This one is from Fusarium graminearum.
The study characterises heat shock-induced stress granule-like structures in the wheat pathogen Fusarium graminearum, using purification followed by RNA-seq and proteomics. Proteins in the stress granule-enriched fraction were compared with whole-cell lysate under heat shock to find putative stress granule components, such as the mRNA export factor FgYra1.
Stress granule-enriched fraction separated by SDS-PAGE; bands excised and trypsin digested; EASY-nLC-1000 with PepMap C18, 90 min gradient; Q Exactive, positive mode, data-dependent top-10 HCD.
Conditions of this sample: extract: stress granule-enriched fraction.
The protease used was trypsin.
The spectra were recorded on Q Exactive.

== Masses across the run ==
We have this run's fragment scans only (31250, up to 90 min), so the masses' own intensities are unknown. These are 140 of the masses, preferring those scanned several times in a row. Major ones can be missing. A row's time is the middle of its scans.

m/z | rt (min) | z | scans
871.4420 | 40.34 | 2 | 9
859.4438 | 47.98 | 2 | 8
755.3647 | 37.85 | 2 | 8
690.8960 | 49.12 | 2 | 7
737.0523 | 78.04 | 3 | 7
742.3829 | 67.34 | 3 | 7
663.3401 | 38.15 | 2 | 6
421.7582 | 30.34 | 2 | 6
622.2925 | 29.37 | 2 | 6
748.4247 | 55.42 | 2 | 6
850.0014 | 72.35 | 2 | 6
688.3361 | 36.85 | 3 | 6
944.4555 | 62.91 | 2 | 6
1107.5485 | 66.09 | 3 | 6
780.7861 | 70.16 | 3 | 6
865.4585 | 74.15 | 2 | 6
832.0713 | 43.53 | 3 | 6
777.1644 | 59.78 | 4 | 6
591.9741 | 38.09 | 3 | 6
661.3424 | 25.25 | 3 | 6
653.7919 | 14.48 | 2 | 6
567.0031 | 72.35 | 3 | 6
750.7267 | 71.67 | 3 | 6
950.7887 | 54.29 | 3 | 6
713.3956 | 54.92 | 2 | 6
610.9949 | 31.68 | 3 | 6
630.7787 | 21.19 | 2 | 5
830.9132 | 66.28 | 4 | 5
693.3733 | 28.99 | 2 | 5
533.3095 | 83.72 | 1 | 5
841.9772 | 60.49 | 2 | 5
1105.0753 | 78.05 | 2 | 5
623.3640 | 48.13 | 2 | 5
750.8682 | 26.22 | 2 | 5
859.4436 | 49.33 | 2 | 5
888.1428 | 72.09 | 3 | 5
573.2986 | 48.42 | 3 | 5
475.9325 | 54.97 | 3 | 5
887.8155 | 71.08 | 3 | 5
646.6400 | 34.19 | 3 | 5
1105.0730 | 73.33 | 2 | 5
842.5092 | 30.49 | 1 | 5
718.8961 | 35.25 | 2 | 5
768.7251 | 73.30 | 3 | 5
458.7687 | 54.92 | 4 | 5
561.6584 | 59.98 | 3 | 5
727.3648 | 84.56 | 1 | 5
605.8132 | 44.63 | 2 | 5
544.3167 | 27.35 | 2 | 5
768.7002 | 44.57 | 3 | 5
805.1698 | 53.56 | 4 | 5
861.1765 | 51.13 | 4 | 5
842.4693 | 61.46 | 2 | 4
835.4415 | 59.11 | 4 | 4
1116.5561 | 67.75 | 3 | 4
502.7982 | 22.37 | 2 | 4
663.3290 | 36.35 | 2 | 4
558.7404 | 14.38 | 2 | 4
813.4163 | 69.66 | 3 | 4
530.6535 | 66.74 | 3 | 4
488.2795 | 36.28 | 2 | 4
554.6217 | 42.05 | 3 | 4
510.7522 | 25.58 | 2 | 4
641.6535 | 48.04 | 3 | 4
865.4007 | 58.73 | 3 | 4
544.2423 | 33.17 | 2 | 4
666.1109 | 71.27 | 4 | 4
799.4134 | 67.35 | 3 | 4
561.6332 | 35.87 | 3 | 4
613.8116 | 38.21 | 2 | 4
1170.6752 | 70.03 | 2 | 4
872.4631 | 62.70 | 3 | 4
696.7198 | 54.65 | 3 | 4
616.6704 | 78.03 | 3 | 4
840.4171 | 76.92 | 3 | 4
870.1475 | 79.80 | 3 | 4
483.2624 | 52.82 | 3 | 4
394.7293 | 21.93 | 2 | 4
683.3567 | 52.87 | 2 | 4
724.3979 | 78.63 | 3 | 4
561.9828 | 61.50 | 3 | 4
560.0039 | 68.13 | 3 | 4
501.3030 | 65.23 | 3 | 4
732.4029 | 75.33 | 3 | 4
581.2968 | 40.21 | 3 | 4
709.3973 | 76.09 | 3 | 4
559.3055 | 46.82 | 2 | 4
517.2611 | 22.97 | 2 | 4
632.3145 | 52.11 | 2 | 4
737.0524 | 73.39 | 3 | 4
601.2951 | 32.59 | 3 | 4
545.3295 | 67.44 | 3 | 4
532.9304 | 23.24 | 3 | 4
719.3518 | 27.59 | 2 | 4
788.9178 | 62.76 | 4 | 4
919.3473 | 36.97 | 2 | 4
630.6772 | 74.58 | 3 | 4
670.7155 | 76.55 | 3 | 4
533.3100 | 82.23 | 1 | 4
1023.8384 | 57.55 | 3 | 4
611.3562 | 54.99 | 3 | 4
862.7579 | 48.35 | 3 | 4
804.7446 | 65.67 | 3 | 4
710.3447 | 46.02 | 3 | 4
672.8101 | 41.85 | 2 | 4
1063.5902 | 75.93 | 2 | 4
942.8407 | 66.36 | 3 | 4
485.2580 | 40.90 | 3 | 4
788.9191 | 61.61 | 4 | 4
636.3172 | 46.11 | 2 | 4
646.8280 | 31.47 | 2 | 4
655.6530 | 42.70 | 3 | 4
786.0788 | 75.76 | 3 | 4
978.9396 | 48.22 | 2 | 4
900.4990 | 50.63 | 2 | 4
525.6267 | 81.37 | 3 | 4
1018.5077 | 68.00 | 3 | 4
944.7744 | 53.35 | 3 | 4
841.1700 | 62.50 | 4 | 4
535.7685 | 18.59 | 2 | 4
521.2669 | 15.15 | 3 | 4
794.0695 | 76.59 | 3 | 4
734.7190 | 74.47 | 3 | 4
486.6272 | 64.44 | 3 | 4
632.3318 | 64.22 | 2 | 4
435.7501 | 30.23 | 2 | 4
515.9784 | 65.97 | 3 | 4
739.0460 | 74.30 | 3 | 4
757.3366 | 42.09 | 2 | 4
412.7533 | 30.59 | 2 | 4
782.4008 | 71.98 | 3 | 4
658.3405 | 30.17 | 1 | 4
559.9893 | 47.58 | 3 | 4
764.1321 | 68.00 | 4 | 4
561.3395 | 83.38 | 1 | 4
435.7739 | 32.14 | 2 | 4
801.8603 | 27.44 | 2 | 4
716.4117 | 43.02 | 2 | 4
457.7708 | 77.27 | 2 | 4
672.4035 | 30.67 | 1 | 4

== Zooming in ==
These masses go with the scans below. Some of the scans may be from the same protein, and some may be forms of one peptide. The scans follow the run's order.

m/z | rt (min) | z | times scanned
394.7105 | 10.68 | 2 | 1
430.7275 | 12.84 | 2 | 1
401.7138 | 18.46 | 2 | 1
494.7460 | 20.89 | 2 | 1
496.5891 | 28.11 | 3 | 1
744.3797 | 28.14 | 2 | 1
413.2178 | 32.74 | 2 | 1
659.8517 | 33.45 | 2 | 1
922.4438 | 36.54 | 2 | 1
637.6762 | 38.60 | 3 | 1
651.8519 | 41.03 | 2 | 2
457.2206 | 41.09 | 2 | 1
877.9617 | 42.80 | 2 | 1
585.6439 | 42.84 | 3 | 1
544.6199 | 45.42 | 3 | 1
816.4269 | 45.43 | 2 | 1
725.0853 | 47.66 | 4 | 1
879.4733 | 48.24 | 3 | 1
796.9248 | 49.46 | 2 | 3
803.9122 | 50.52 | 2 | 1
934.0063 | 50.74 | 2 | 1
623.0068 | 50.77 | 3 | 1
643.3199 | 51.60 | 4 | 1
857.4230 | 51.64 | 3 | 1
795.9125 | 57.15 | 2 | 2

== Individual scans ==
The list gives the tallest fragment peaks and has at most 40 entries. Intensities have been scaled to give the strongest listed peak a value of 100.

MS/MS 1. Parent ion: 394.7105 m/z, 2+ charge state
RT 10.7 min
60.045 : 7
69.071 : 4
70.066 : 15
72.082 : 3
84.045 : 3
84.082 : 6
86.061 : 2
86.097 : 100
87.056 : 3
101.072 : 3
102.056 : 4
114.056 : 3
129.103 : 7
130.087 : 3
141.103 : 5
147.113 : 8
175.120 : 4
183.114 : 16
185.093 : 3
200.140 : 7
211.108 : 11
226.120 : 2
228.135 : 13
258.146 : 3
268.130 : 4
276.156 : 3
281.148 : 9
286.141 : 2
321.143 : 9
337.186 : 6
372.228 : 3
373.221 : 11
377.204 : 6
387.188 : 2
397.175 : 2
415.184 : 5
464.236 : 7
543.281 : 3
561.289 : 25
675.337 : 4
Ions assigned: imm. S at 60.045 | imm. P at 70.066 | imm. E-H2O at 84.045 | imm. K-NH3 at 84.082 | imm. L/I at 86.097 | imm. N at 87.056 | imm. E at 102.056 | y1-H2O+ at 129.103 | y1-NH3+ at 130.087 | y1+ at 147.113 | internal-PS at 185.093 | a2+ at 200.140 | b2-NH3+ at 211.108 | b2+ at 228.135 | y2-H2O+ at 258.146 | internal-PST-H2O at 268.130 | y2+ at 276.156 | y5++ at 281.148 | internal-PST at 286.141 | y3+ at 377.204 | internal-PSTE at 415.184 | y4+ at 464.236 | y5-H2O+ at 543.281 | y5+ at 561.289 | y6+ at 675.337
Call: INPSTEK (confidence 99%)
From: Twinfilin (FUG_LOCUS323944, A0A4E9E0N3, Gibberella zeae)

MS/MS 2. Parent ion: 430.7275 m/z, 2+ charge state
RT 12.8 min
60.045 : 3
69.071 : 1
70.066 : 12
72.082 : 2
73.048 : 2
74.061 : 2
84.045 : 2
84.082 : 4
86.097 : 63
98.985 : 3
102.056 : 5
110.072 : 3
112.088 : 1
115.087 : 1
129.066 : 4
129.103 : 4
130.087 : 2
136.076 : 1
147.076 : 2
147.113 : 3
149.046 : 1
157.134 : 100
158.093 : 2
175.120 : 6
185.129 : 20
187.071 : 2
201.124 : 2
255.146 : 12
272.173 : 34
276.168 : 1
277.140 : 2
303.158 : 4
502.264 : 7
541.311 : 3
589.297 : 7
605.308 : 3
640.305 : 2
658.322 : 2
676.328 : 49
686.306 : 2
Ions assigned: imm. S at 60.045 | imm. P at 70.066 | imm. T at 74.061 | imm. E-H2O at 84.045 | imm. L/I at 86.097 | imm. E at 102.056 | imm. R-NH3 at 112.088 | a2+ at 157.134 | y1-NH3+ at 158.093 | y1+ at 175.120 | b2+ at 185.129 | internal-IS at 201.124 | y2-NH3+ at 255.146 | y2+ at 272.173 | y4+ at 502.264 | y5+ at 589.297 | y6-H2O+ at 658.322 | y6+ at 676.328
Call: AISSTEPR (confidence 99%)
From: Twinfilin (FUG_LOCUS323944, A0A4E9E0N3, Gibberella zeae)

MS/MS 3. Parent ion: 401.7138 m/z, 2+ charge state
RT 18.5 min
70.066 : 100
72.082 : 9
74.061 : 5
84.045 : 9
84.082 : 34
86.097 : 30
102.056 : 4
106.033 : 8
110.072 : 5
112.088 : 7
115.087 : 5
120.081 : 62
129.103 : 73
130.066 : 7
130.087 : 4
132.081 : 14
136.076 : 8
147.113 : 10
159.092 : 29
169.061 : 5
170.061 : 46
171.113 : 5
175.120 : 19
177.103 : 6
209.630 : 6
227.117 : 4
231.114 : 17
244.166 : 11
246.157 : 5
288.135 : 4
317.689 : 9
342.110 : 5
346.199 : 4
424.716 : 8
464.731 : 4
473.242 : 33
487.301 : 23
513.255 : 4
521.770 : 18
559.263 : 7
Ions assigned: imm. P at 70.066 | a1+ at 84.045 | imm. K-NH3 at 84.082 | imm. R-NH3 at 112.088 | imm. F at 120.081 | y1-H2O+ at 129.103 | y1-NH3+ at 130.087 | y1+ at 147.113 | b2+ at 169.061 | y2+ at 244.166 | a3+ at 288.135 | y5++ at 317.689 | y6++ at 346.199 | y4+ at 487.301 | b5+ at 559.263
Call: [Gln->pyro-Glu]-QGFSRPK (confidence 99%)
From: Twinfilin (FUG_LOCUS323944, A0A4E9E0N3, Gibberella zeae)

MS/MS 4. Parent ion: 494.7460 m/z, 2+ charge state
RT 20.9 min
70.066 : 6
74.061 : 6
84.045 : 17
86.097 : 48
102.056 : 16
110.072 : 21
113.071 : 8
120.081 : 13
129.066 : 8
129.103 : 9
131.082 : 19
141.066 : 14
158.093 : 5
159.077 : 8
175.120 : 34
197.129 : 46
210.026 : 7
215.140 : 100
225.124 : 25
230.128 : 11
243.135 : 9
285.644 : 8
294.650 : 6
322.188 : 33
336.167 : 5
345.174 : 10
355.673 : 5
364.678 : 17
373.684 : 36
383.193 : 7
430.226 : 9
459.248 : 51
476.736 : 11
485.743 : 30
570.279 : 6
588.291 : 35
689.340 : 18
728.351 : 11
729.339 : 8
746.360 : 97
Ions assigned: imm. T at 74.061 | imm. E-H2O at 84.045 | imm. L/I at 86.097 | a1+ at 102.056 | imm. H at 110.072 | imm. F at 120.081 | internal-GT-CO at 131.082 | internal-GT-H2O at 141.066 | y1-NH3+ at 158.093 | internal-GT at 159.077 | y1+ at 175.120 | a2+ at 215.140 | b2-H2O+ at 225.124 | b2+ at 243.135 | y4-H2O++ at 285.644 | y4++ at 294.650 | y2+ at 322.188 | y5-H2O++ at 336.167 | y5++ at 345.174 | y6-H2O++ at 364.678 | y6++ at 373.684 | b4-H2O+ at 383.193 | y7++ at 430.226 | y3+ at 459.248 | parent-H2O++ at 485.743 | y4-H2O+ at 570.279 | y4+ at 588.291 | y5+ at 689.340 | y6-H2O+ at 728.351 | y6-NH3+ at 729.339 | y6+ at 746.360
Call: ELGTEHFR (confidence 99%)
From: Twinfilin (FUG_LOCUS323944, A0A4E9E0N3, Gibberella zeae)

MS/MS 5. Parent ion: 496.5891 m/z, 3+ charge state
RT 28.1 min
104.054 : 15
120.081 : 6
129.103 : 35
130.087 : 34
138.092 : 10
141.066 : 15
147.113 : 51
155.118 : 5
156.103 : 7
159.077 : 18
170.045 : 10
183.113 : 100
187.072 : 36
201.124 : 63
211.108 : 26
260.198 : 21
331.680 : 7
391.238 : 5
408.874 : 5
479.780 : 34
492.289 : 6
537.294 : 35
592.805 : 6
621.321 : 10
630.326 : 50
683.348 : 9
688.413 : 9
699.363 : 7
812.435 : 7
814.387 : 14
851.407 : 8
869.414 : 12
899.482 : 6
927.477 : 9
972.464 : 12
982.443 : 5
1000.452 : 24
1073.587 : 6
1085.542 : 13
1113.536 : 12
Ions assigned: imm. M at 104.054 | y1-H2O+ at 129.103 | y1-NH3+ at 130.087 | y1+ at 147.113 | internal-GE-CO at 159.077 | internal-GE at 187.072 | a2+ at 201.124 | b2-H2O+ at 211.108 | y2+ at 260.198 | y3+ at 391.238 | y9++ at 479.780 | y4+ at 492.289 | y10++ at 537.294 | y11-H2O++ at 592.805 | y12-H2O++ at 621.321 | y12++ at 630.326 | y6+ at 688.413 | y10+ at 1073.587
Call: EVGEDGGRPVTMLK (confidence 99%)
From: Twinfilin (FUG_LOCUS323944, A0A4E9E0N3, Gibberella zeae)

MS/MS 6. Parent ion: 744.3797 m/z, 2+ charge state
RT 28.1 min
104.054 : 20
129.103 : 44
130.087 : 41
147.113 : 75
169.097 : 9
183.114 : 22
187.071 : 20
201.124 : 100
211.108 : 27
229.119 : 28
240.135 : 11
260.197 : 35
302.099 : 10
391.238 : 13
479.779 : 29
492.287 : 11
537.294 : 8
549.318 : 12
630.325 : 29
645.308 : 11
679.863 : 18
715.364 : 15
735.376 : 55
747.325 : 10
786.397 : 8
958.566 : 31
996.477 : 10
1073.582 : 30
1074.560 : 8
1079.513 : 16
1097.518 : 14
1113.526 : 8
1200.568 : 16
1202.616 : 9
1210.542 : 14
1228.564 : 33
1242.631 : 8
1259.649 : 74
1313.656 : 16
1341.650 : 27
Same neutral mass as scan 5, in a different charge state and at about the same time. Recurring here: scan 5's y1+, y2+, y3+, y4+, y9++, y10+, y10++ and y12++.
Ions assigned: imm. M at 104.054 | y1-H2O+ at 129.103 | y1-NH3+ at 130.087 | y1+ at 147.113 | internal-GE at 187.071 | a2+ at 201.124 | b2-H2O+ at 211.108 | b2+ at 229.119 | y2+ at 260.197 | internal-GED at 302.099 | y3+ at 391.238 | y9++ at 479.779 | y4+ at 492.287 | y10++ at 537.294 | y12++ at 630.325 | y13++ at 679.863 | parent-H2O++ at 735.376 | b10+ at 996.477 | y10+ at 1073.582 | b11-H2O+ at 1079.513 | b11+ at 1097.518 | a12+ at 1200.568 | y11+ at 1202.616 | b12-H2O+ at 1210.542 | b12+ at 1228.564 | y12-NH3+ at 1242.631 | y12+ at 1259.649 | a13+ at 1313.656 | b13+ at 1341.650
Call: EVGEDGGRPVTMLK (confidence 99%)
From: Twinfilin (FUG_LOCUS323944, A0A4E9E0N3, Gibberella zeae)

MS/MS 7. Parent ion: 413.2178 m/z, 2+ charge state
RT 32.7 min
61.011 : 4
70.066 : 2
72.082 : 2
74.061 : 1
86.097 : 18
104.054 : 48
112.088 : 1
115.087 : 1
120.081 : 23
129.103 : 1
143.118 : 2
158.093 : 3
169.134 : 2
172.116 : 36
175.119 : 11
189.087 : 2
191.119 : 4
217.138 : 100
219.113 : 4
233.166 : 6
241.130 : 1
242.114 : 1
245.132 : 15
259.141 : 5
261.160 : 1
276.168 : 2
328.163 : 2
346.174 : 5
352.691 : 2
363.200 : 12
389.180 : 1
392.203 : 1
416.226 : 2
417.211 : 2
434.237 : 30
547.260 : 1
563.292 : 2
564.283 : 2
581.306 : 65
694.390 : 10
Ions assigned: imm. T at 74.061 | imm. L/I at 86.097 | imm. M at 104.054 | imm. R-NH3 at 112.088 | imm. F at 120.081 | y1-NH3+ at 158.093 | y1+ at 175.119 | internal-ST at 189.087 | internal-FA-CO at 191.119 | a2+ at 217.138 | internal-FA at 219.113 | internal-LF-CO at 233.166 | b2+ at 245.132 | y2-NH3+ at 259.141 | internal-LF at 261.160 | y2+ at 276.168 | y3-NH3+ at 346.174 | y3+ at 363.200 | b3+ at 392.203 | y4-H2O+ at 416.226 | y4-NH3+ at 417.211 | y4+ at 434.237 | y5-H2O+ at 563.292 | y5-NH3+ at 564.283 | y5+ at 581.306 | y6+ at 694.390
Call: MLFASTR (confidence 99%)
From: Twinfilin (FUG_LOCUS323944, A0A4E9E0N3, Gibberella zeae)

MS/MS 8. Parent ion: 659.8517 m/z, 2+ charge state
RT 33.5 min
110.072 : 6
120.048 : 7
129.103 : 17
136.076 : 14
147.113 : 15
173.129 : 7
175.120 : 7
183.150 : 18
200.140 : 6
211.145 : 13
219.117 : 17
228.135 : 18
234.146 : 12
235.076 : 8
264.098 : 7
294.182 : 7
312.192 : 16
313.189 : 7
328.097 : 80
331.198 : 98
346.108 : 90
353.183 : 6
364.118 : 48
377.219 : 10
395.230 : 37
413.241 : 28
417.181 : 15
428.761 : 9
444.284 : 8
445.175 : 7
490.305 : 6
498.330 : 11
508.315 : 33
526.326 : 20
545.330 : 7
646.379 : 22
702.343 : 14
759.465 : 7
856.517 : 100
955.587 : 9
Ions assigned: y1-H2O+ at 129.103 | y1+ at 147.113 | internal-PI-CO at 183.150 | internal-PI at 211.145 | y2+ at 234.146 | internal-SM[Oxidation] at 235.076 | internal-PIT-H2O at 294.182 | internal-PIT at 312.192 | y3-H2O+ at 313.189 | y3+ at 331.198 | b3-H2O+ at 346.108 | b3+ at 364.118 | internal-PITT at 413.241 | y8++ at 428.761 | y4+ at 444.284 | b4-H2O+ at 445.175 | internal-PITTI at 526.326 | y5+ at 545.330 | y6+ at 646.379 | y7+ at 759.465 | y8+ at 856.517 | y9+ at 955.587
Call: ESM[Oxidation]VPITTIPSK (confidence 99%)
From: Twinfilin (FUG_LOCUS323944, A0A4E9E0N3, Gibberella zeae)

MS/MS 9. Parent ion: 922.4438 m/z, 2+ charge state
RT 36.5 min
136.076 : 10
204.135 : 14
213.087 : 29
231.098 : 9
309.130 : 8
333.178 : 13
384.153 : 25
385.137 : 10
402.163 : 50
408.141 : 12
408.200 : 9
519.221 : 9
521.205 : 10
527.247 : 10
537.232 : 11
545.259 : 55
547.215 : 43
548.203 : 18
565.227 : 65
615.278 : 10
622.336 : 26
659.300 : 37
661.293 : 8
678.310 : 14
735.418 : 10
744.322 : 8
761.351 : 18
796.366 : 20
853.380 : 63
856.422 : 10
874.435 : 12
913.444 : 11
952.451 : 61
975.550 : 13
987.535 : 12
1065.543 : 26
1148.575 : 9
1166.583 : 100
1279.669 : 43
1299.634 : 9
Ions assigned: nothing assigned
Call: not identified

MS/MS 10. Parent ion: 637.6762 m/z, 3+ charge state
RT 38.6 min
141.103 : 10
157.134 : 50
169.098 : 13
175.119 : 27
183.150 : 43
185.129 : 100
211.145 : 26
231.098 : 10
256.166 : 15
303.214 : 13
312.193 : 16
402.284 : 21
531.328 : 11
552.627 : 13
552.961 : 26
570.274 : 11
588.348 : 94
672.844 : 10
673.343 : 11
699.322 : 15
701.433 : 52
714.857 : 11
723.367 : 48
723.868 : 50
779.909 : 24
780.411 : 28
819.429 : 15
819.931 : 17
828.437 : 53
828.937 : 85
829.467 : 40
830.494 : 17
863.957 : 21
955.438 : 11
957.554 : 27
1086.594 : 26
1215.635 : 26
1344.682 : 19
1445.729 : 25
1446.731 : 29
Ions assigned: internal-AP-CO at 141.103 | a2+ at 157.134 | internal-AP at 169.098 | y1+ at 175.119 | internal-PL-CO at 183.150 | b2+ at 185.129 | internal-PL at 211.145 | internal-TE at 231.098 | b3+ at 256.166 | y2+ at 303.214 | internal-PLT at 312.193 | y3+ at 402.284 | y4+ at 531.328 | y14+++ at 552.627 | y5+ at 588.348 | y11++ at 672.844 | y11++ 13C at 673.343 | internal-PLTEEE at 699.322 | y6+ at 701.433 | y12-NH3++ at 714.857 | y12++ at 723.367 | y12++ 13C at 723.868 | y13++ at 779.909 | y13++ 13C at 780.411 | y14-H2O++ at 819.429 | y14-NH3++ at 819.931 | y14++ at 828.437 | y14++ 13C at 828.937 | y15++ at 863.957 | y8+ at 957.554 | y9+ at 1086.594 | y10+ at 1215.635 | y11+ at 1344.682 | y12+ at 1445.729 | y12+ 13C at 1446.731
Call: LAAPLTEEEQQLGEVKR (confidence 99%)
From: Twinfilin (FUG_LOCUS323944, A0A4E9E0N3, Gibberella zeae)

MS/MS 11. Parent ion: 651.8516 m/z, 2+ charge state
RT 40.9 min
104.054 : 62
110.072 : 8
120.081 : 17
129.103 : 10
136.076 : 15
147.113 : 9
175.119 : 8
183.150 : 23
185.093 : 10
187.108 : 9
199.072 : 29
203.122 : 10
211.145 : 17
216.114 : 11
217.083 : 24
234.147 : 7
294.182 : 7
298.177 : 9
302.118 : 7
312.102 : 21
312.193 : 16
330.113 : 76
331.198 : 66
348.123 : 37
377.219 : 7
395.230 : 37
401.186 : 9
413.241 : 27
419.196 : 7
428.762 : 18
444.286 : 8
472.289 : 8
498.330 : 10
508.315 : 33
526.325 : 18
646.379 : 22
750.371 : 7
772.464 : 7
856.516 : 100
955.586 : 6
Compared with scan 8, this peptide measures about 16.00 Da lighter. The peaks in common include that scan's y1+, y2+, y3+, y4+, y6+, y8+, y8++ and y9+. Moved by the same mass: that scan's b3+ to 348.123.
Ions assigned: imm. M at 104.054 | y1-H2O+ at 129.103 | y1+ at 147.113 | internal-PI-CO at 183.150 | internal-PS at 185.093 | b2-H2O+ at 199.072 | internal-PI at 211.145 | b2+ at 217.083 | y2+ at 234.147 | internal-PIT-H2O at 294.182 | internal-IPS at 298.177 | internal-PIT at 312.193 | b3-H2O+ at 330.113 | y3+ at 331.198 | b3+ at 348.123 | internal-PITT at 413.241 | y8++ at 428.762 | y4+ at 444.286 | internal-PITTI at 526.325 | y6+ at 646.379 | y8+ at 856.516 | y9+ at 955.586
Call: ESMVPITTIPSK (confidence 99%)
From: Twinfilin (FUG_LOCUS323944, A0A4E9E0N3, Gibberella zeae)

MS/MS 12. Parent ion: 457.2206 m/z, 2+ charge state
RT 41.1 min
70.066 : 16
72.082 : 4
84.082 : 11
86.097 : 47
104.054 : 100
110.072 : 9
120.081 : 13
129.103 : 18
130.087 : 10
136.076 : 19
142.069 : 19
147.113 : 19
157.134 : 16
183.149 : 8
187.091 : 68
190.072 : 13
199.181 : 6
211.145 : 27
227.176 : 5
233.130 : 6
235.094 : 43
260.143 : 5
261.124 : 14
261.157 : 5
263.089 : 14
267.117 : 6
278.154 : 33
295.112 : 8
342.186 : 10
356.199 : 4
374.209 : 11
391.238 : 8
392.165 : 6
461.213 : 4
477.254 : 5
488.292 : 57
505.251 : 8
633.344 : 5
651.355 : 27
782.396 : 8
Ions assigned: imm. P at 70.066 | imm. K-NH3 at 84.082 | imm. L/I at 86.097 | imm. M at 104.054 | y1-H2O+ at 129.103 | y1-NH3+ at 130.087 | imm. Y at 136.076 | y1+ at 147.113 | internal-PL-CO at 183.149 | internal-PL at 211.145 | a2+ at 235.094 | y2-H2O+ at 260.143 | y2-NH3+ at 261.124 | b2+ at 263.089 | internal-MY-CO at 267.117 | y2+ at 278.154 | internal-MY at 295.112 | internal-PLM at 342.186 | y3-NH3+ at 374.209 | y3+ at 391.238 | internal-MYP at 392.165 | y4+ at 488.292 | internal-MYPL at 505.251 | y5+ at 651.355 | y6+ at 782.396
Call: MMYPLMK (confidence 99%)
From: Twinfilin (FUG_LOCUS323944, A0A4E9E0N3, Gibberella zeae)

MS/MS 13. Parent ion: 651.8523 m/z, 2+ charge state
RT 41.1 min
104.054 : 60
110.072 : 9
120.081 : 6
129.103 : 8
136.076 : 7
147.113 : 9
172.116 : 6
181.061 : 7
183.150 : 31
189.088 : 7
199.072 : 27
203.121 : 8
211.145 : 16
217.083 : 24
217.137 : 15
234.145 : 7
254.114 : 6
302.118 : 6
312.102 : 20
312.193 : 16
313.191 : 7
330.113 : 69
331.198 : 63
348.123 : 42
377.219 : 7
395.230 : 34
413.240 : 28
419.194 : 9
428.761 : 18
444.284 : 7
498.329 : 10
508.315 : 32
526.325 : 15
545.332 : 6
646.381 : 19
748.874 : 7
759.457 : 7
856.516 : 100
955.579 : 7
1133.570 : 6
The same precursor as scan 11 and at about the same time. Shared peaks include that scan's y1+, y2+, y3+, y4+, y6+, y8+, y8++ and y9+.
Ions assigned: imm. M at 104.054 | y1-H2O+ at 129.103 | y1+ at 147.113 | internal-PI-CO at 183.150 | a2+ at 189.088 | b2-H2O+ at 199.072 | internal-PI at 211.145 | b2+ at 217.083 | y2+ at 234.145 | internal-PIT at 312.193 | y3-H2O+ at 313.191 | b3-H2O+ at 330.113 | y3+ at 331.198 | b3+ at 348.123 | internal-PITT at 413.240 | y8++ at 428.761 | y4+ at 444.284 | internal-PITTI at 526.325 | y5+ at 545.332 | y6+ at 646.381 | y7+ at 759.457 | y8+ at 856.516 | y9+ at 955.579
Call: ESMVPITTIPSK (confidence 99%)
From: Twinfilin (FUG_LOCUS323944, A0A4E9E0N3, Gibberella zeae)

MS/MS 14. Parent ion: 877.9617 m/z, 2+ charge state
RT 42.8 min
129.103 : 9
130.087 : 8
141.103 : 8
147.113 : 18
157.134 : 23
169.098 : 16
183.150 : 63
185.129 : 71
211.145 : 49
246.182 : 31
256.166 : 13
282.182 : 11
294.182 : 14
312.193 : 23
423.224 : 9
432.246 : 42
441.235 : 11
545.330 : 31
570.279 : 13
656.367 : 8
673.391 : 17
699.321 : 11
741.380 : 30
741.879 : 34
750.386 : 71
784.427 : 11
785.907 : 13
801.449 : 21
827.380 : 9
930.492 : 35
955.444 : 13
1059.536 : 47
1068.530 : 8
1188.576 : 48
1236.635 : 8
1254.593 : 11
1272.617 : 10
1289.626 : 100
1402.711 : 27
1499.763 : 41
Relative to scan 10, the neutral mass is about 156.10 Da lighter. Recurring here: scan 10's b2+ and b3+. Shifted by that mass: that scan's y2+ to 147.113 (y1+ here), y3+ to 246.182 (y2+ here), y5+ to 432.246 (y4+ here), y6+ to 545.330 (y5+ here), y8+ to 801.449 (y7+ here).
Ions assigned: y1-H2O+ at 129.103 | y1-NH3+ at 130.087 | internal-AP-CO at 141.103 | y1+ at 147.113 | a2+ at 157.134 | internal-AP at 169.098 | internal-PL-CO at 183.150 | b2+ at 185.129 | internal-PL at 211.145 | y2+ at 246.182 | b3+ at 256.166 | internal-APL at 282.182 | internal-PLT-H2O at 294.182 | internal-PLT at 312.193 | y4+ at 432.246 | internal-PLTE at 441.235 | y5+ at 545.330 | internal-PLTEE at 570.279 | y6-NH3+ at 656.367 | y6+ at 673.391 | internal-PLTEEE at 699.321 | y13-H2O++ at 741.380 | y13-NH3++ at 741.879 | y13++ at 750.386 | y7-NH3+ at 784.427 | y14++ at 785.907 | y7+ at 801.449 | y8+ at 930.492 | y9+ at 1059.536 | y10+ at 1188.576 | y11+ at 1289.626 | y12+ at 1402.711 | y13+ at 1499.763
Call: LAAPLTEEEQQLGEVK (confidence 99%)
From: Twinfilin (FUG_LOCUS323944, A0A4E9E0N3, Gibberella zeae)

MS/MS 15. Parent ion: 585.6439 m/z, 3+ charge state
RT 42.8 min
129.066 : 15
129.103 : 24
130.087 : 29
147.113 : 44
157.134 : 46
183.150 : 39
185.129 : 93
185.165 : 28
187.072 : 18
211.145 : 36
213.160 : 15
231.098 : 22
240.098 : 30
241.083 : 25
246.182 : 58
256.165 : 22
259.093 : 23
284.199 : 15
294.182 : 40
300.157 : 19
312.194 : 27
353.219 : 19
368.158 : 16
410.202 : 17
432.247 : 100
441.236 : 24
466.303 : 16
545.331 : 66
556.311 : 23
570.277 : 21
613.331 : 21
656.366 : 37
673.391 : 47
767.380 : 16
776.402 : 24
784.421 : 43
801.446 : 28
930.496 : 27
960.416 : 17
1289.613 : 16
Same neutral mass as scan 14, in a different charge state and at about the same time. Recurring here: that scan's b3+, y1+, y2+, y4+, y5+, y6+, y7+ and y8+.
Ions assigned: y1-H2O+ at 129.103 | y1-NH3+ at 130.087 | y1+ at 147.113 | a2+ at 157.134 | internal-PL-CO at 183.150 | b2+ at 185.129 | internal-GE at 187.072 | internal-PL at 211.145 | internal-TE at 231.098 | internal-EE-H2O at 241.083 | y2+ at 246.182 | b3+ at 256.165 | internal-EE at 259.093 | internal-PLT-H2O at 294.182 | internal-LGE at 300.157 | internal-PLT at 312.194 | b4+ at 353.219 | y4+ at 432.247 | internal-PLTE at 441.236 | b5+ at 466.303 | y5+ at 545.331 | internal-PLTEE at 570.277 | y6-NH3+ at 656.366 | y6+ at 673.391 | y7-NH3+ at 784.421 | y7+ at 801.446 | y8+ at 930.496
Call: LAAPLTEEEQQLGEVK (confidence 99%)
From: Twinfilin (FUG_LOCUS323944, A0A4E9E0N3, Gibberella zeae)

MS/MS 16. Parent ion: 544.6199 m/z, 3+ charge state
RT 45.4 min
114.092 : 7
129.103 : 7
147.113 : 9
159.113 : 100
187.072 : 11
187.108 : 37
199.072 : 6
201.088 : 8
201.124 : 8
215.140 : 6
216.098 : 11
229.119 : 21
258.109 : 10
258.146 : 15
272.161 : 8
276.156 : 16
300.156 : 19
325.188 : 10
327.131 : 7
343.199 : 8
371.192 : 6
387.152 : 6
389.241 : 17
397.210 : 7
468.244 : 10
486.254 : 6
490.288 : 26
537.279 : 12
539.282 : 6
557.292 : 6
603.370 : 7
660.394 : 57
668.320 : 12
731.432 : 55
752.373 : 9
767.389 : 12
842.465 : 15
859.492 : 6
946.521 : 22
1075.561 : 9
Ions assigned: y1-H2O+ at 129.103 | y1+ at 147.113 | a2+ at 159.113 | internal-DA at 187.072 | b2+ at 187.108 | internal-AE at 201.088 | internal-LD-CO at 201.124 | internal-LT at 215.140 | internal-SQ at 216.098 | internal-LD at 229.119 | internal-DAA at 258.109 | y2-H2O+ at 258.146 | internal-GLT at 272.161 | y2+ at 276.156 | internal-LDA at 300.156 | internal-AGLT at 343.199 | internal-LDAA at 371.192 | internal-DAAE at 387.152 | y3+ at 389.241 | b4-H2O+ at 397.210 | b5-H2O+ at 468.244 | b5+ at 486.254 | y4+ at 490.288 | b6-H2O+ at 539.282 | b6+ at 557.292 | y5+ at 603.370 | y6+ at 660.394 | b7-H2O+ at 668.320 | y7+ at 731.432 | y8-NH3+ at 842.465 | y8+ at 859.492 | y9+ at 946.521 | y10+ at 1075.561
Call: SVLDAAESQAGLTLEK (confidence 99%)
From: Twinfilin (FUG_LOCUS323944, A0A4E9E0N3, Gibberella zeae)

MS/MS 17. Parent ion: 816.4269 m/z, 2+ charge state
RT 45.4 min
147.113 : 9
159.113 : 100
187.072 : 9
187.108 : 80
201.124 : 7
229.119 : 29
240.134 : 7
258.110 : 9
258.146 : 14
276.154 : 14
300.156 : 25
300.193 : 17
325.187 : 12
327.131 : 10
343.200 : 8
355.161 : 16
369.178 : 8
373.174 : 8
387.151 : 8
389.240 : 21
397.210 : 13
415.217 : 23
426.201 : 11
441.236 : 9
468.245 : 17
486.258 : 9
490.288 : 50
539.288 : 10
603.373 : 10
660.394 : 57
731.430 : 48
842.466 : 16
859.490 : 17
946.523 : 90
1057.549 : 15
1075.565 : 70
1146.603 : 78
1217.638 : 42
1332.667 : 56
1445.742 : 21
Same neutral mass as scan 16, in a different charge state and at about the same time. Recurring here: that scan's y3+, y4+, y5+, y6+, y7+, y8+, y9+ and y10+.
Ions assigned: y1+ at 147.113 | a2+ at 159.113 | internal-DA at 187.072 | b2+ at 187.108 | internal-LD-CO at 201.124 | internal-LD at 229.119 | internal-DAA at 258.110 | y2-H2O+ at 258.146 | y2+ at 276.154 | internal-LDA at 300.156 | b3+ at 300.193 | internal-AGLT at 343.200 | internal-DAAE at 387.151 | y3+ at 389.240 | b4-H2O+ at 397.210 | b4+ at 415.217 | b5-H2O+ at 468.245 | b5+ at 486.258 | y4+ at 490.288 | b6-H2O+ at 539.288 | y5+ at 603.373 | y6+ at 660.394 | y7+ at 731.430 | y8-NH3+ at 842.466 | y8+ at 859.490 | y9+ at 946.523 | y10-H2O+ at 1057.549 | y10+ at 1075.565 | y11+ at 1146.603 | y12+ at 1217.638 | y13+ at 1332.667 | y14+ at 1445.742
Call: SVLDAAESQAGLTLEK (confidence 99%)
From: Twinfilin (FUG_LOCUS323944, A0A4E9E0N3, Gibberella zeae)

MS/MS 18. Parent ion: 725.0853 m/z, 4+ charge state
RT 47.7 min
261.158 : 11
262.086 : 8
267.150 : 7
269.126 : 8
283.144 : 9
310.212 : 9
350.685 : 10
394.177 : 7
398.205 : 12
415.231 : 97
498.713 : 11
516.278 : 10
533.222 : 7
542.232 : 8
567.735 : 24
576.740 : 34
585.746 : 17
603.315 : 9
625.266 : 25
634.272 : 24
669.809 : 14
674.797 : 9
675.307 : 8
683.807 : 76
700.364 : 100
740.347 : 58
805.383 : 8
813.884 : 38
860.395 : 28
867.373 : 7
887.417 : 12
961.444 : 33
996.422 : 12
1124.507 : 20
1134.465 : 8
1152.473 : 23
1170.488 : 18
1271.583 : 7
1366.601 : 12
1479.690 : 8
Ions assigned: y2+ at 261.158 | internal-TC[Carbamidomethyl] at 262.086 | internal-PGN at 269.126 | internal-PVL at 310.212 | y7++ at 350.685 | y4-NH3+ at 398.205 | y4+ at 415.231 | b9++ at 498.713 | y5+ at 516.278 | b10-H2O++ at 533.222 | b10++ at 542.232 | b11-H2O++ at 576.740 | b11++ at 585.746 | y6+ at 603.315 | b12-H2O++ at 625.266 | b12++ at 634.272 | b13-H2O++ at 674.797 | b13++ at 683.807 | y7+ at 700.364 | b14++ at 740.347 | b15++ at 813.884 | y8+ at 860.395 | b8+ at 867.373 | b16++ at 887.417 | y9+ at 961.444 | b9+ at 996.422 | y10+ at 1124.507 | b11-H2O+ at 1152.473 | b11+ at 1170.488 | y11+ at 1271.583 | b13+ at 1366.601 | b14+ at 1479.690
Call: FTHTHDGAESSPVLFFYTC[Carbamidomethyl]PSTPGNK (confidence 99%)
From: Twinfilin (FUG_LOCUS323944, A0A4E9E0N3, Gibberella zeae)

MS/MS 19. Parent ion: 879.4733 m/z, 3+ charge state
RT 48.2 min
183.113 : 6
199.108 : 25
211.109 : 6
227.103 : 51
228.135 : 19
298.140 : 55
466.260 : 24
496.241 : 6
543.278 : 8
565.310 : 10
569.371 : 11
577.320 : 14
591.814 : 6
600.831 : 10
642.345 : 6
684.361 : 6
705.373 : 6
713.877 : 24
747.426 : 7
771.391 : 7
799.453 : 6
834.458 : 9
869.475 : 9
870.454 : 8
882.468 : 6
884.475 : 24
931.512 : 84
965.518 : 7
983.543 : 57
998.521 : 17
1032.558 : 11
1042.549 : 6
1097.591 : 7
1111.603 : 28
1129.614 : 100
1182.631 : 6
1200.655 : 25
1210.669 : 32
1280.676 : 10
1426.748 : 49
Ions assigned: internal-PT at 199.108 | b2-NH3+ at 211.109 | internal-PE at 227.103 | b2+ at 228.135 | internal-PEA at 298.140 | y9++ at 466.260 | b5-NH3+ at 496.241 | internal-PSTEK at 543.278 | y11++ at 565.310 | y5+ at 577.320 | y12++ at 600.831 | internal-PSTEKV at 642.345 | y14++ at 713.877 | y7+ at 747.426 | y8+ at 834.458 | b8+ at 869.475 | y17++ at 884.475 | y9+ at 931.512 | b9+ at 998.521 | y10+ at 1032.558 | b10+ at 1111.603 | y11+ at 1129.614 | y12-H2O+ at 1182.631 | y12+ at 1200.655 | b11+ at 1210.669 | y14+ at 1426.748
Call: INPSTEKVELVPEAPTPSGISELTK (confidence 99%)
From: Twinfilin (FUG_LOCUS323944, A0A4E9E0N3, Gibberella zeae)

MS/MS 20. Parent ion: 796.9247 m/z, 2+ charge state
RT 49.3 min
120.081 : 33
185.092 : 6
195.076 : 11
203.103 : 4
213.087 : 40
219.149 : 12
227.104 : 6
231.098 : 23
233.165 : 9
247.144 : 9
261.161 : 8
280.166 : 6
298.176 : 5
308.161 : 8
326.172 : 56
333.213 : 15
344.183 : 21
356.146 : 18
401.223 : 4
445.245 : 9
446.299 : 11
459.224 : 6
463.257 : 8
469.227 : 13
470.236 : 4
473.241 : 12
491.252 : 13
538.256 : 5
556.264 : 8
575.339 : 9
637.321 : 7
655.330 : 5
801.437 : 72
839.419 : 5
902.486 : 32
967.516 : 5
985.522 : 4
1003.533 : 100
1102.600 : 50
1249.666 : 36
Ions assigned: imm. F at 120.081 | a2+ at 203.103 | b2-H2O+ at 213.087 | internal-FV-CO at 219.149 | internal-PE at 227.104 | b2+ at 231.098 | internal-IF-CO at 233.165 | internal-FV at 247.144 | internal-IF at 261.161 | b3-H2O+ at 326.172 | y3+ at 333.213 | b3+ at 344.183 | internal-PEE at 356.146 | y7++ at 401.223 | y4+ at 446.299 | a4+ at 463.257 | internal-PEEL at 469.227 | b4-H2O+ at 473.241 | b4+ at 491.252 | internal-PEELS at 556.264 | y5+ at 575.339 | internal-PEELSV at 655.330 | y7+ at 801.437 | y8+ at 902.486 | y9-H2O+ at 985.522 | y9+ at 1003.533 | y10+ at 1102.600 | y11+ at 1249.666
Call: ETIFVTTPEELSVK (confidence 99%)
From: Twinfilin (FUG_LOCUS323944, A0A4E9E0N3, Gibberella zeae)

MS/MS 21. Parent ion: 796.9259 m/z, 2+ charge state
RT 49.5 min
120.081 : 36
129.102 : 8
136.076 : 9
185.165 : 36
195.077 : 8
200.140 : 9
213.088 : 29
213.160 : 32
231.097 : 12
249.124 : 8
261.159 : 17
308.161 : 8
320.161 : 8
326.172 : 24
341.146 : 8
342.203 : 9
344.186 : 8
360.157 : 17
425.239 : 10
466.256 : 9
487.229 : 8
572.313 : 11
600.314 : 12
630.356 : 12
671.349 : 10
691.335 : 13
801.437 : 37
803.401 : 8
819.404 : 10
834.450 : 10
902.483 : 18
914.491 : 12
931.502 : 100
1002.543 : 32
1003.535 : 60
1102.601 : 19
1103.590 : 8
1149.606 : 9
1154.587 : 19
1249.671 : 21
The same precursor as scan 20 and at about the same time. Shared peaks include that scan's b2+, b3+, y7+, y8+, y9+, y10+ and y11+.
Ions assigned: imm. F at 120.081 | y1-H2O+ at 129.102 | b2-H2O+ at 213.088 | b2+ at 231.097 | b3-H2O+ at 326.172 | b3+ at 344.186 | b5-H2O+ at 572.313 | y7+ at 801.437 | y8+ at 902.483 | y9+ at 1003.535 | y10+ at 1102.601 | y11+ at 1249.671
Call: ETIFVTTPEELSVK (confidence 90%)
From: Twinfilin (FUG_LOCUS323944, A0A4E9E0N3, Gibberella zeae)

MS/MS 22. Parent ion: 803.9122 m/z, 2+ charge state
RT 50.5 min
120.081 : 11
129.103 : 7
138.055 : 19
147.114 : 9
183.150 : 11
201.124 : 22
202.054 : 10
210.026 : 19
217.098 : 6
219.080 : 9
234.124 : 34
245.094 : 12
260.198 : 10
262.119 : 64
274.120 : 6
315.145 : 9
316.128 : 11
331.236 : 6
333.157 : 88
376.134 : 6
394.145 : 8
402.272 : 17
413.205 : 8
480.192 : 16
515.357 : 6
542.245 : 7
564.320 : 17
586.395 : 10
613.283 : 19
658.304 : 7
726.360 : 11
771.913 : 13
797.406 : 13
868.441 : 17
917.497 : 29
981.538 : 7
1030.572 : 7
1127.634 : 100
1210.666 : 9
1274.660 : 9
Ions assigned: imm. F at 120.081 | y1-H2O+ at 129.103 | y1+ at 147.114 | internal-IS at 201.124 | internal-AM[Oxidation] at 219.080 | a2+ at 234.124 | b2-NH3+ at 245.094 | y2+ at 260.198 | b2+ at 262.119 | b3-H2O+ at 315.145 | b3-NH3+ at 316.128 | y3+ at 331.236 | b3+ at 333.157 | y4+ at 402.272 | internal-PISD at 413.205 | b4+ at 480.192 | y5+ at 515.357 | internal-PISDE at 542.245 | y11++ at 564.320 | y6+ at 586.395 | internal-PISDEA at 613.283 | parent-CH4SO++ at 771.913 | y9+ at 917.497 | y10+ at 1030.572 | y11+ at 1127.634 | y12-CH4SO+ at 1210.666 | y12+ at 1274.660
Call: NFAM[Oxidation]PISDEAIAALK (confidence 99%)
From: Twinfilin (FUG_LOCUS323944, A0A4E9E0N3, Gibberella zeae)

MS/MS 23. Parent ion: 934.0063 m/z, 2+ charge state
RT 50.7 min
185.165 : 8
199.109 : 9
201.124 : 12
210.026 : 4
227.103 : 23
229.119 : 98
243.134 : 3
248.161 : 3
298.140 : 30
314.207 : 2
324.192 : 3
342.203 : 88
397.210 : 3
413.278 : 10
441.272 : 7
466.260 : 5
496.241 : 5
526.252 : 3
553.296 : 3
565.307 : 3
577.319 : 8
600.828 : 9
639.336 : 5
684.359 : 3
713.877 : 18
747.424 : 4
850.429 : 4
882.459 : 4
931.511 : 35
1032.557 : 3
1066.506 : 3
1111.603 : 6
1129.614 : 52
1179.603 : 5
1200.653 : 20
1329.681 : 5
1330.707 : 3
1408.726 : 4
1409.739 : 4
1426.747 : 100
Compared with scan 19, this peptide measures about 769.40 Da lighter. Recurring here: scan 19's y9++, y10+, y11+, y11++, y12+, y12++, y14+ and y14++. Moved by the same mass: scan 19's b9+ to 229.119 (b2+ here), b10+ to 342.203 (b3+ here), b11+ to 441.272 (b4+ here).
Ions assigned: internal-PT at 199.109 | a2+ at 201.124 | internal-PE at 227.103 | b2+ at 229.119 | internal-EL at 243.134 | y2+ at 248.161 | internal-PEA at 298.140 | a3+ at 314.207 | b3-H2O+ at 324.192 | b3+ at 342.203 | internal-VPEA at 397.210 | a4+ at 413.278 | b4+ at 441.272 | y9++ at 466.260 | internal-PEAPT at 496.241 | internal-PTPSGI at 553.296 | y11++ at 565.307 | y5+ at 577.319 | y12++ at 600.828 | y14++ at 713.877 | y7+ at 747.424 | y9+ at 931.511 | y10+ at 1032.557 | y11-H2O+ at 1111.603 | y11+ at 1129.614 | y12+ at 1200.653 | y13+ at 1329.681 | y14-H2O+ at 1408.726 | y14-H2O+ 13C at 1409.739 | y14+ at 1426.747
Call: VELVPEAPTPSGISELTK (confidence 99%)
From: Twinfilin (FUG_LOCUS323944, A0A4E9E0N3, Gibberella zeae)

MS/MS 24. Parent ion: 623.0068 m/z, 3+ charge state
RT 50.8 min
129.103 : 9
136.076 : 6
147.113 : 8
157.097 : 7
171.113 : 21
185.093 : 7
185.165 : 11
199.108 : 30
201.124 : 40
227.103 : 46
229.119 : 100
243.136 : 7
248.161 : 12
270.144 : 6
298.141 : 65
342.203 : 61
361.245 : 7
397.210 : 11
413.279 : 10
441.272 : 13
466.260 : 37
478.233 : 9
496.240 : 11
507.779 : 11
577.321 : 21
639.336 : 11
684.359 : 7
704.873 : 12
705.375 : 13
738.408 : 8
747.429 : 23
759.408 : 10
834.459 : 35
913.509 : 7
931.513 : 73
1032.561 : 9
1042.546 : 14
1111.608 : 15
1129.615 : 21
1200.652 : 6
The same neutral mass as scan 23, at another charge and at about the same time. Shared peaks include that scan's y2+, y5+, y7+, y9+, y9++, y10+, y11+ and y12+.
Ions assigned: y1-H2O+ at 129.103 | y1+ at 147.113 | internal-PS-CO at 157.097 | internal-GI at 171.113 | internal-PS at 185.093 | internal-PT at 199.108 | a2+ at 201.124 | internal-PE at 227.103 | b2+ at 229.119 | internal-EL at 243.136 | y2+ at 248.161 | internal-APT at 270.144 | internal-PEA at 298.141 | b3+ at 342.203 | y3+ at 361.245 | internal-VPEA at 397.210 | a4+ at 413.279 | b4+ at 441.272 | y9++ at 466.260 | internal-PEAPT at 496.240 | y10-H2O++ at 507.779 | y5+ at 577.321 | y14-H2O++ at 704.873 | y14-H2O++ 13C at 705.375 | b7+ at 738.408 | y7+ at 747.429 | y8+ at 834.459 | y9-H2O+ at 913.509 | y9+ at 931.513 | y10+ at 1032.561 | y11-H2O+ at 1111.608 | y11+ at 1129.615 | y12+ at 1200.652
Call: VELVPEAPTPSGISELTK (confidence 99%)
From: Twinfilin (FUG_LOCUS323944, A0A4E9E0N3, Gibberella zeae)

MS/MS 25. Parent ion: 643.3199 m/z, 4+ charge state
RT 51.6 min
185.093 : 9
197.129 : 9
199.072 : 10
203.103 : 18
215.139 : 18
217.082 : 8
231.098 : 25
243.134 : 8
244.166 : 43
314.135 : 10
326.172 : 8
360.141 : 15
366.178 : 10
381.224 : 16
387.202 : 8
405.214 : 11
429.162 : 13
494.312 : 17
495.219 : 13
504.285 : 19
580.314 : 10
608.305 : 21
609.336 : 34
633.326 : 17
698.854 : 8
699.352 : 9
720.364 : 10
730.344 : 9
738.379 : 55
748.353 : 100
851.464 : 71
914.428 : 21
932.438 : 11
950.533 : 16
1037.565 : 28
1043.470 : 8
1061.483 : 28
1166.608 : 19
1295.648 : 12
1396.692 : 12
Ions assigned: internal-PS at 185.093 | internal-IT-H2O at 197.129 | internal-SE-H2O at 199.072 | internal-TE-CO at 203.103 | internal-IT at 215.139 | internal-SE at 217.082 | internal-TE at 231.098 | internal-EI at 243.134 | y2+ at 244.166 | internal-PSE at 314.135 | internal-TEE at 360.141 | internal-DLH at 366.178 | y3+ at 381.224 | b3-H2O+ at 387.202 | b3+ at 405.214 | internal-EDPS at 429.162 | y4+ at 494.312 | internal-EDLH at 495.219 | b4+ at 504.285 | y16+++ at 608.305 | y5+ at 609.336 | b5+ at 633.326 | y12++ at 698.854 | y12++ 13C at 699.352 | y6-H2O+ at 720.364 | b6-H2O+ at 730.344 | y6+ at 738.379 | b6+ at 748.353 | y7+ at 851.464 | b8-H2O+ at 914.428 | b8+ at 932.438 | y8+ at 950.533 | y9+ at 1037.565 | b9-H2O+ at 1043.470 | b9+ at 1061.483 | y10+ at 1166.608 | y11+ at 1295.648 | y12+ at 1396.692
Call: KFEVEDPSEITEESVLEDLHPK (confidence 99%)
From: Twinfilin (FUG_LOCUS323944, A0A4E9E0N3, Gibberella zeae)

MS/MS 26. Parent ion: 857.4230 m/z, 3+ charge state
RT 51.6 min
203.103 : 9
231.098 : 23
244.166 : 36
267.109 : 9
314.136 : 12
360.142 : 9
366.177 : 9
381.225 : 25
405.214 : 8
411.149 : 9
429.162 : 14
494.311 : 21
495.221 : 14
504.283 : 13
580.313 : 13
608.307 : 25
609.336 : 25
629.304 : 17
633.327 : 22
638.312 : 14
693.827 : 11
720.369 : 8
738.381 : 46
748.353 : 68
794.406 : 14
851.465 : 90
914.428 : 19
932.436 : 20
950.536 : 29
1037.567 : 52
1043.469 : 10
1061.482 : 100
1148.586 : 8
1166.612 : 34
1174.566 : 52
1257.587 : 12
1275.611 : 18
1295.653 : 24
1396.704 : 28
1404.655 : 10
Same neutral mass as scan 25, in a different charge state and at about the same time. The peaks in common include that scan's y5+, y6+, y7+, y8+, y9+, y10+, y11+ and y12+.
Ions assigned: internal-TE-CO at 203.103 | internal-TE at 231.098 | y2+ at 244.166 | internal-PSE at 314.136 | internal-TEE at 360.142 | internal-DLH at 366.177 | y3+ at 381.225 | b3+ at 405.214 | internal-EDPS at 429.162 | y4+ at 494.311 | internal-EDLH at 495.221 | b4+ at 504.283 | y5+ at 609.336 | b11-H2O++ at 629.304 | b5+ at 633.327 | b11++ at 638.312 | b12-H2O++ at 693.827 | y6-H2O+ at 720.369 | y6+ at 738.381 | b6+ at 748.353 | y7+ at 851.465 | b8-H2O+ at 914.428 | b8+ at 932.436 | y8+ at 950.536 | y9+ at 1037.567 | b9-H2O+ at 1043.469 | b9+ at 1061.482 | y10+ at 1166.612 | b10+ at 1174.566 | b11+ at 1275.611 | y11+ at 1295.653 | y12+ at 1396.704 | b12+ at 1404.655
Call: KFEVEDPSEITEESVLEDLHPK (confidence 99%)
From: Twinfilin (FUG_LOCUS323944, A0A4E9E0N3, Gibberella zeae)

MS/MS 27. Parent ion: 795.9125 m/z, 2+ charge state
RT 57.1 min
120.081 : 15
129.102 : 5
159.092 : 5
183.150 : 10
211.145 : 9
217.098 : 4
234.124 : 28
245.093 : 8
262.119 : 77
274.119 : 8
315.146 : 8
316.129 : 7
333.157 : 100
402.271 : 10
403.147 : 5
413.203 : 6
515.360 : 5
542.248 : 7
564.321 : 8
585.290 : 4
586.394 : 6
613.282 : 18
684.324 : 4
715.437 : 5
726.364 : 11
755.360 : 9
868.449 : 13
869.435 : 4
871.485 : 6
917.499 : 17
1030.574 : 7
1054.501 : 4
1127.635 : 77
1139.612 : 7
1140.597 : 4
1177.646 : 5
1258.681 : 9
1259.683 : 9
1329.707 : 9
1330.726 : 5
Against scan 22, the neutral mass is about 16.00 Da lighter. Shared peaks include that scan's b3+, y4+, y5+, y6+, y9+, y10+, y11+ and y11++. Moved by the same mass: scan 22's y12+ to 1258.681.
Ions assigned: imm. F at 120.081 | y1-H2O+ at 129.102 | internal-PI-CO at 183.150 | internal-PI at 211.145 | a2+ at 234.124 | b2-NH3+ at 245.093 | b2+ at 262.119 | b3-H2O+ at 315.146 | b3-NH3+ at 316.129 | b3+ at 333.157 | y4+ at 402.271 | internal-SDEA at 403.147 | internal-PISD at 413.203 | y5+ at 515.360 | internal-PISDE at 542.248 | y11++ at 564.321 | y6+ at 586.394 | internal-PISDEA at 613.282 | y7+ at 715.437 | y9+ at 917.499 | y10+ at 1030.574 | y11+ at 1127.635 | y12+ at 1258.681 | y12+ 13C at 1259.683 | y13+ at 1329.707
Call: NFAMPISDEAIAALK (confidence 99%)
From: Twinfilin (FUG_LOCUS323944, A0A4E9E0N3, Gibberella zeae)

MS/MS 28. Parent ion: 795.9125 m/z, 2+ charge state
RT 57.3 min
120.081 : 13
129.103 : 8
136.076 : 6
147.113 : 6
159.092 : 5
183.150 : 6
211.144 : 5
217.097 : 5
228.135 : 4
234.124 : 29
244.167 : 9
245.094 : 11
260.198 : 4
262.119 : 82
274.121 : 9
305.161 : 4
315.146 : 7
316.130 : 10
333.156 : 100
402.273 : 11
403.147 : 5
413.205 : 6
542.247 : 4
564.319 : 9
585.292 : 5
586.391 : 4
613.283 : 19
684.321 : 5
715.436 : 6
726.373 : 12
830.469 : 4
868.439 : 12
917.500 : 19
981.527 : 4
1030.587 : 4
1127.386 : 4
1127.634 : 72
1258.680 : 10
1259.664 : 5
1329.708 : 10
The same precursor as scan 27 and at about the same time. Recurring here: scan 27's y6+, y7+, y9+, y10+, y11+, y11++, y12+ and y13+.
Ions assigned: imm. F at 120.081 | y1-H2O+ at 129.103 | y1+ at 147.113 | internal-PI-CO at 183.150 | internal-PI at 211.144 | a2+ at 234.124 | b2-NH3+ at 245.094 | y2+ at 260.198 | b2+ at 262.119 | a3+ at 305.161 | b3-H2O+ at 315.146 | b3-NH3+ at 316.130 | b3+ at 333.156 | y4+ at 402.273 | internal-SDEA at 403.147 | internal-PISD at 413.205 | internal-PISDE at 542.247 | y11++ at 564.319 | y6+ at 586.391 | internal-PISDEA at 613.283 | y7+ at 715.436 | y8+ at 830.469 | y9+ at 917.500 | y10+ at 1030.587 | y11+ at 1127.634 | y12+ at 1258.680 | y13+ at 1329.708
Call: NFAMPISDEAIAALK (confidence 99%)
From: Twinfilin (FUG_LOCUS323944, A0A4E9E0N3, Gibberella zeae)

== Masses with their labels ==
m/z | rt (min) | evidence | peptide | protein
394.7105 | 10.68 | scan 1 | INPSTEK | Twinfilin (A0A4E9E0N3)
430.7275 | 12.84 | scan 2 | AISSTEPR | Twinfilin (A0A4E9E0N3)
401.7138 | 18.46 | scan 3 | [Gln->pyro-Glu]-QGFSRPK | Twinfilin (A0A4E9E0N3)
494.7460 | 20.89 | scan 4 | ELGTEHFR | Twinfilin (A0A4E9E0N3)
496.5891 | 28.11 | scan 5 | EVGEDGGRPVTMLK | Twinfilin (A0A4E9E0N3)
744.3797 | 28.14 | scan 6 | EVGEDGGRPVTMLK | Twinfilin (A0A4E9E0N3)
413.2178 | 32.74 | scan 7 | MLFASTR | Twinfilin (A0A4E9E0N3)
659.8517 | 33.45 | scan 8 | ESM[Oxidation]VPITTIPSK | Twinfilin (A0A4E9E0N3)
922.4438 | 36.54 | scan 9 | unlabelled | -
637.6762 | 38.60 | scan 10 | LAAPLTEEEQQLGEVKR | Twinfilin (A0A4E9E0N3)
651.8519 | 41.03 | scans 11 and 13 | ESMVPITTIPSK | Twinfilin (A0A4E9E0N3)
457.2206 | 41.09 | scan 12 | MMYPLMK | Twinfilin (A0A4E9E0N3)
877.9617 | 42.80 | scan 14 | LAAPLTEEEQQLGEVK | Twinfilin (A0A4E9E0N3)
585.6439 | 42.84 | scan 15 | LAAPLTEEEQQLGEVK | Twinfilin (A0A4E9E0N3)
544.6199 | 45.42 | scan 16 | SVLDAAESQAGLTLEK | Twinfilin (A0A4E9E0N3)
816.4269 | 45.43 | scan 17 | SVLDAAESQAGLTLEK | Twinfilin (A0A4E9E0N3)
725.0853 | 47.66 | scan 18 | FTHTHDGAESSPVLFFYTC[Carbamidomethyl]PSTPGNK | Twinfilin (A0A4E9E0N3)
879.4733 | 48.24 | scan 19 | INPSTEKVELVPEAPTPSGISELTK | Twinfilin (A0A4E9E0N3)
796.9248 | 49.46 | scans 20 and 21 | ETIFVTTPEELSVK | Twinfilin (A0A4E9E0N3)
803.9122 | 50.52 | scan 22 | NFAM[Oxidation]PISDEAIAALK | Twinfilin (A0A4E9E0N3)
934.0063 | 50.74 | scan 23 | VELVPEAPTPSGISELTK | Twinfilin (A0A4E9E0N3)
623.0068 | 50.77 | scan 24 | VELVPEAPTPSGISELTK | Twinfilin (A0A4E9E0N3)
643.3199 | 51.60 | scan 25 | KFEVEDPSEITEESVLEDLHPK | Twinfilin (A0A4E9E0N3)
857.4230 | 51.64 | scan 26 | KFEVEDPSEITEESVLEDLHPK | Twinfilin (A0A4E9E0N3)
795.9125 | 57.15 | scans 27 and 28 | NFAMPISDEAIAALK | Twinfilin (A0A4E9E0N3)

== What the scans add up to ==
- Scans 1, 2, 3, 4, 5, 6, 7, 8, 10, 11, 12, 13, 14, 15, 16, 17, 18, 19, 20, 21, 22, 23, 24, 25, 26, 27 and 28: 17 peptides of Twinfilin (FUG_LOCUS323944, A0A4E9E0N3, Gibberella zeae). These scans cover residues 1987-1998, 2048-2054, 2060-2081, 2092-2108, 2127-2188, 2194-2219, 2225-2231, 2233-2270 and 2275-2281 of its 2285 residues.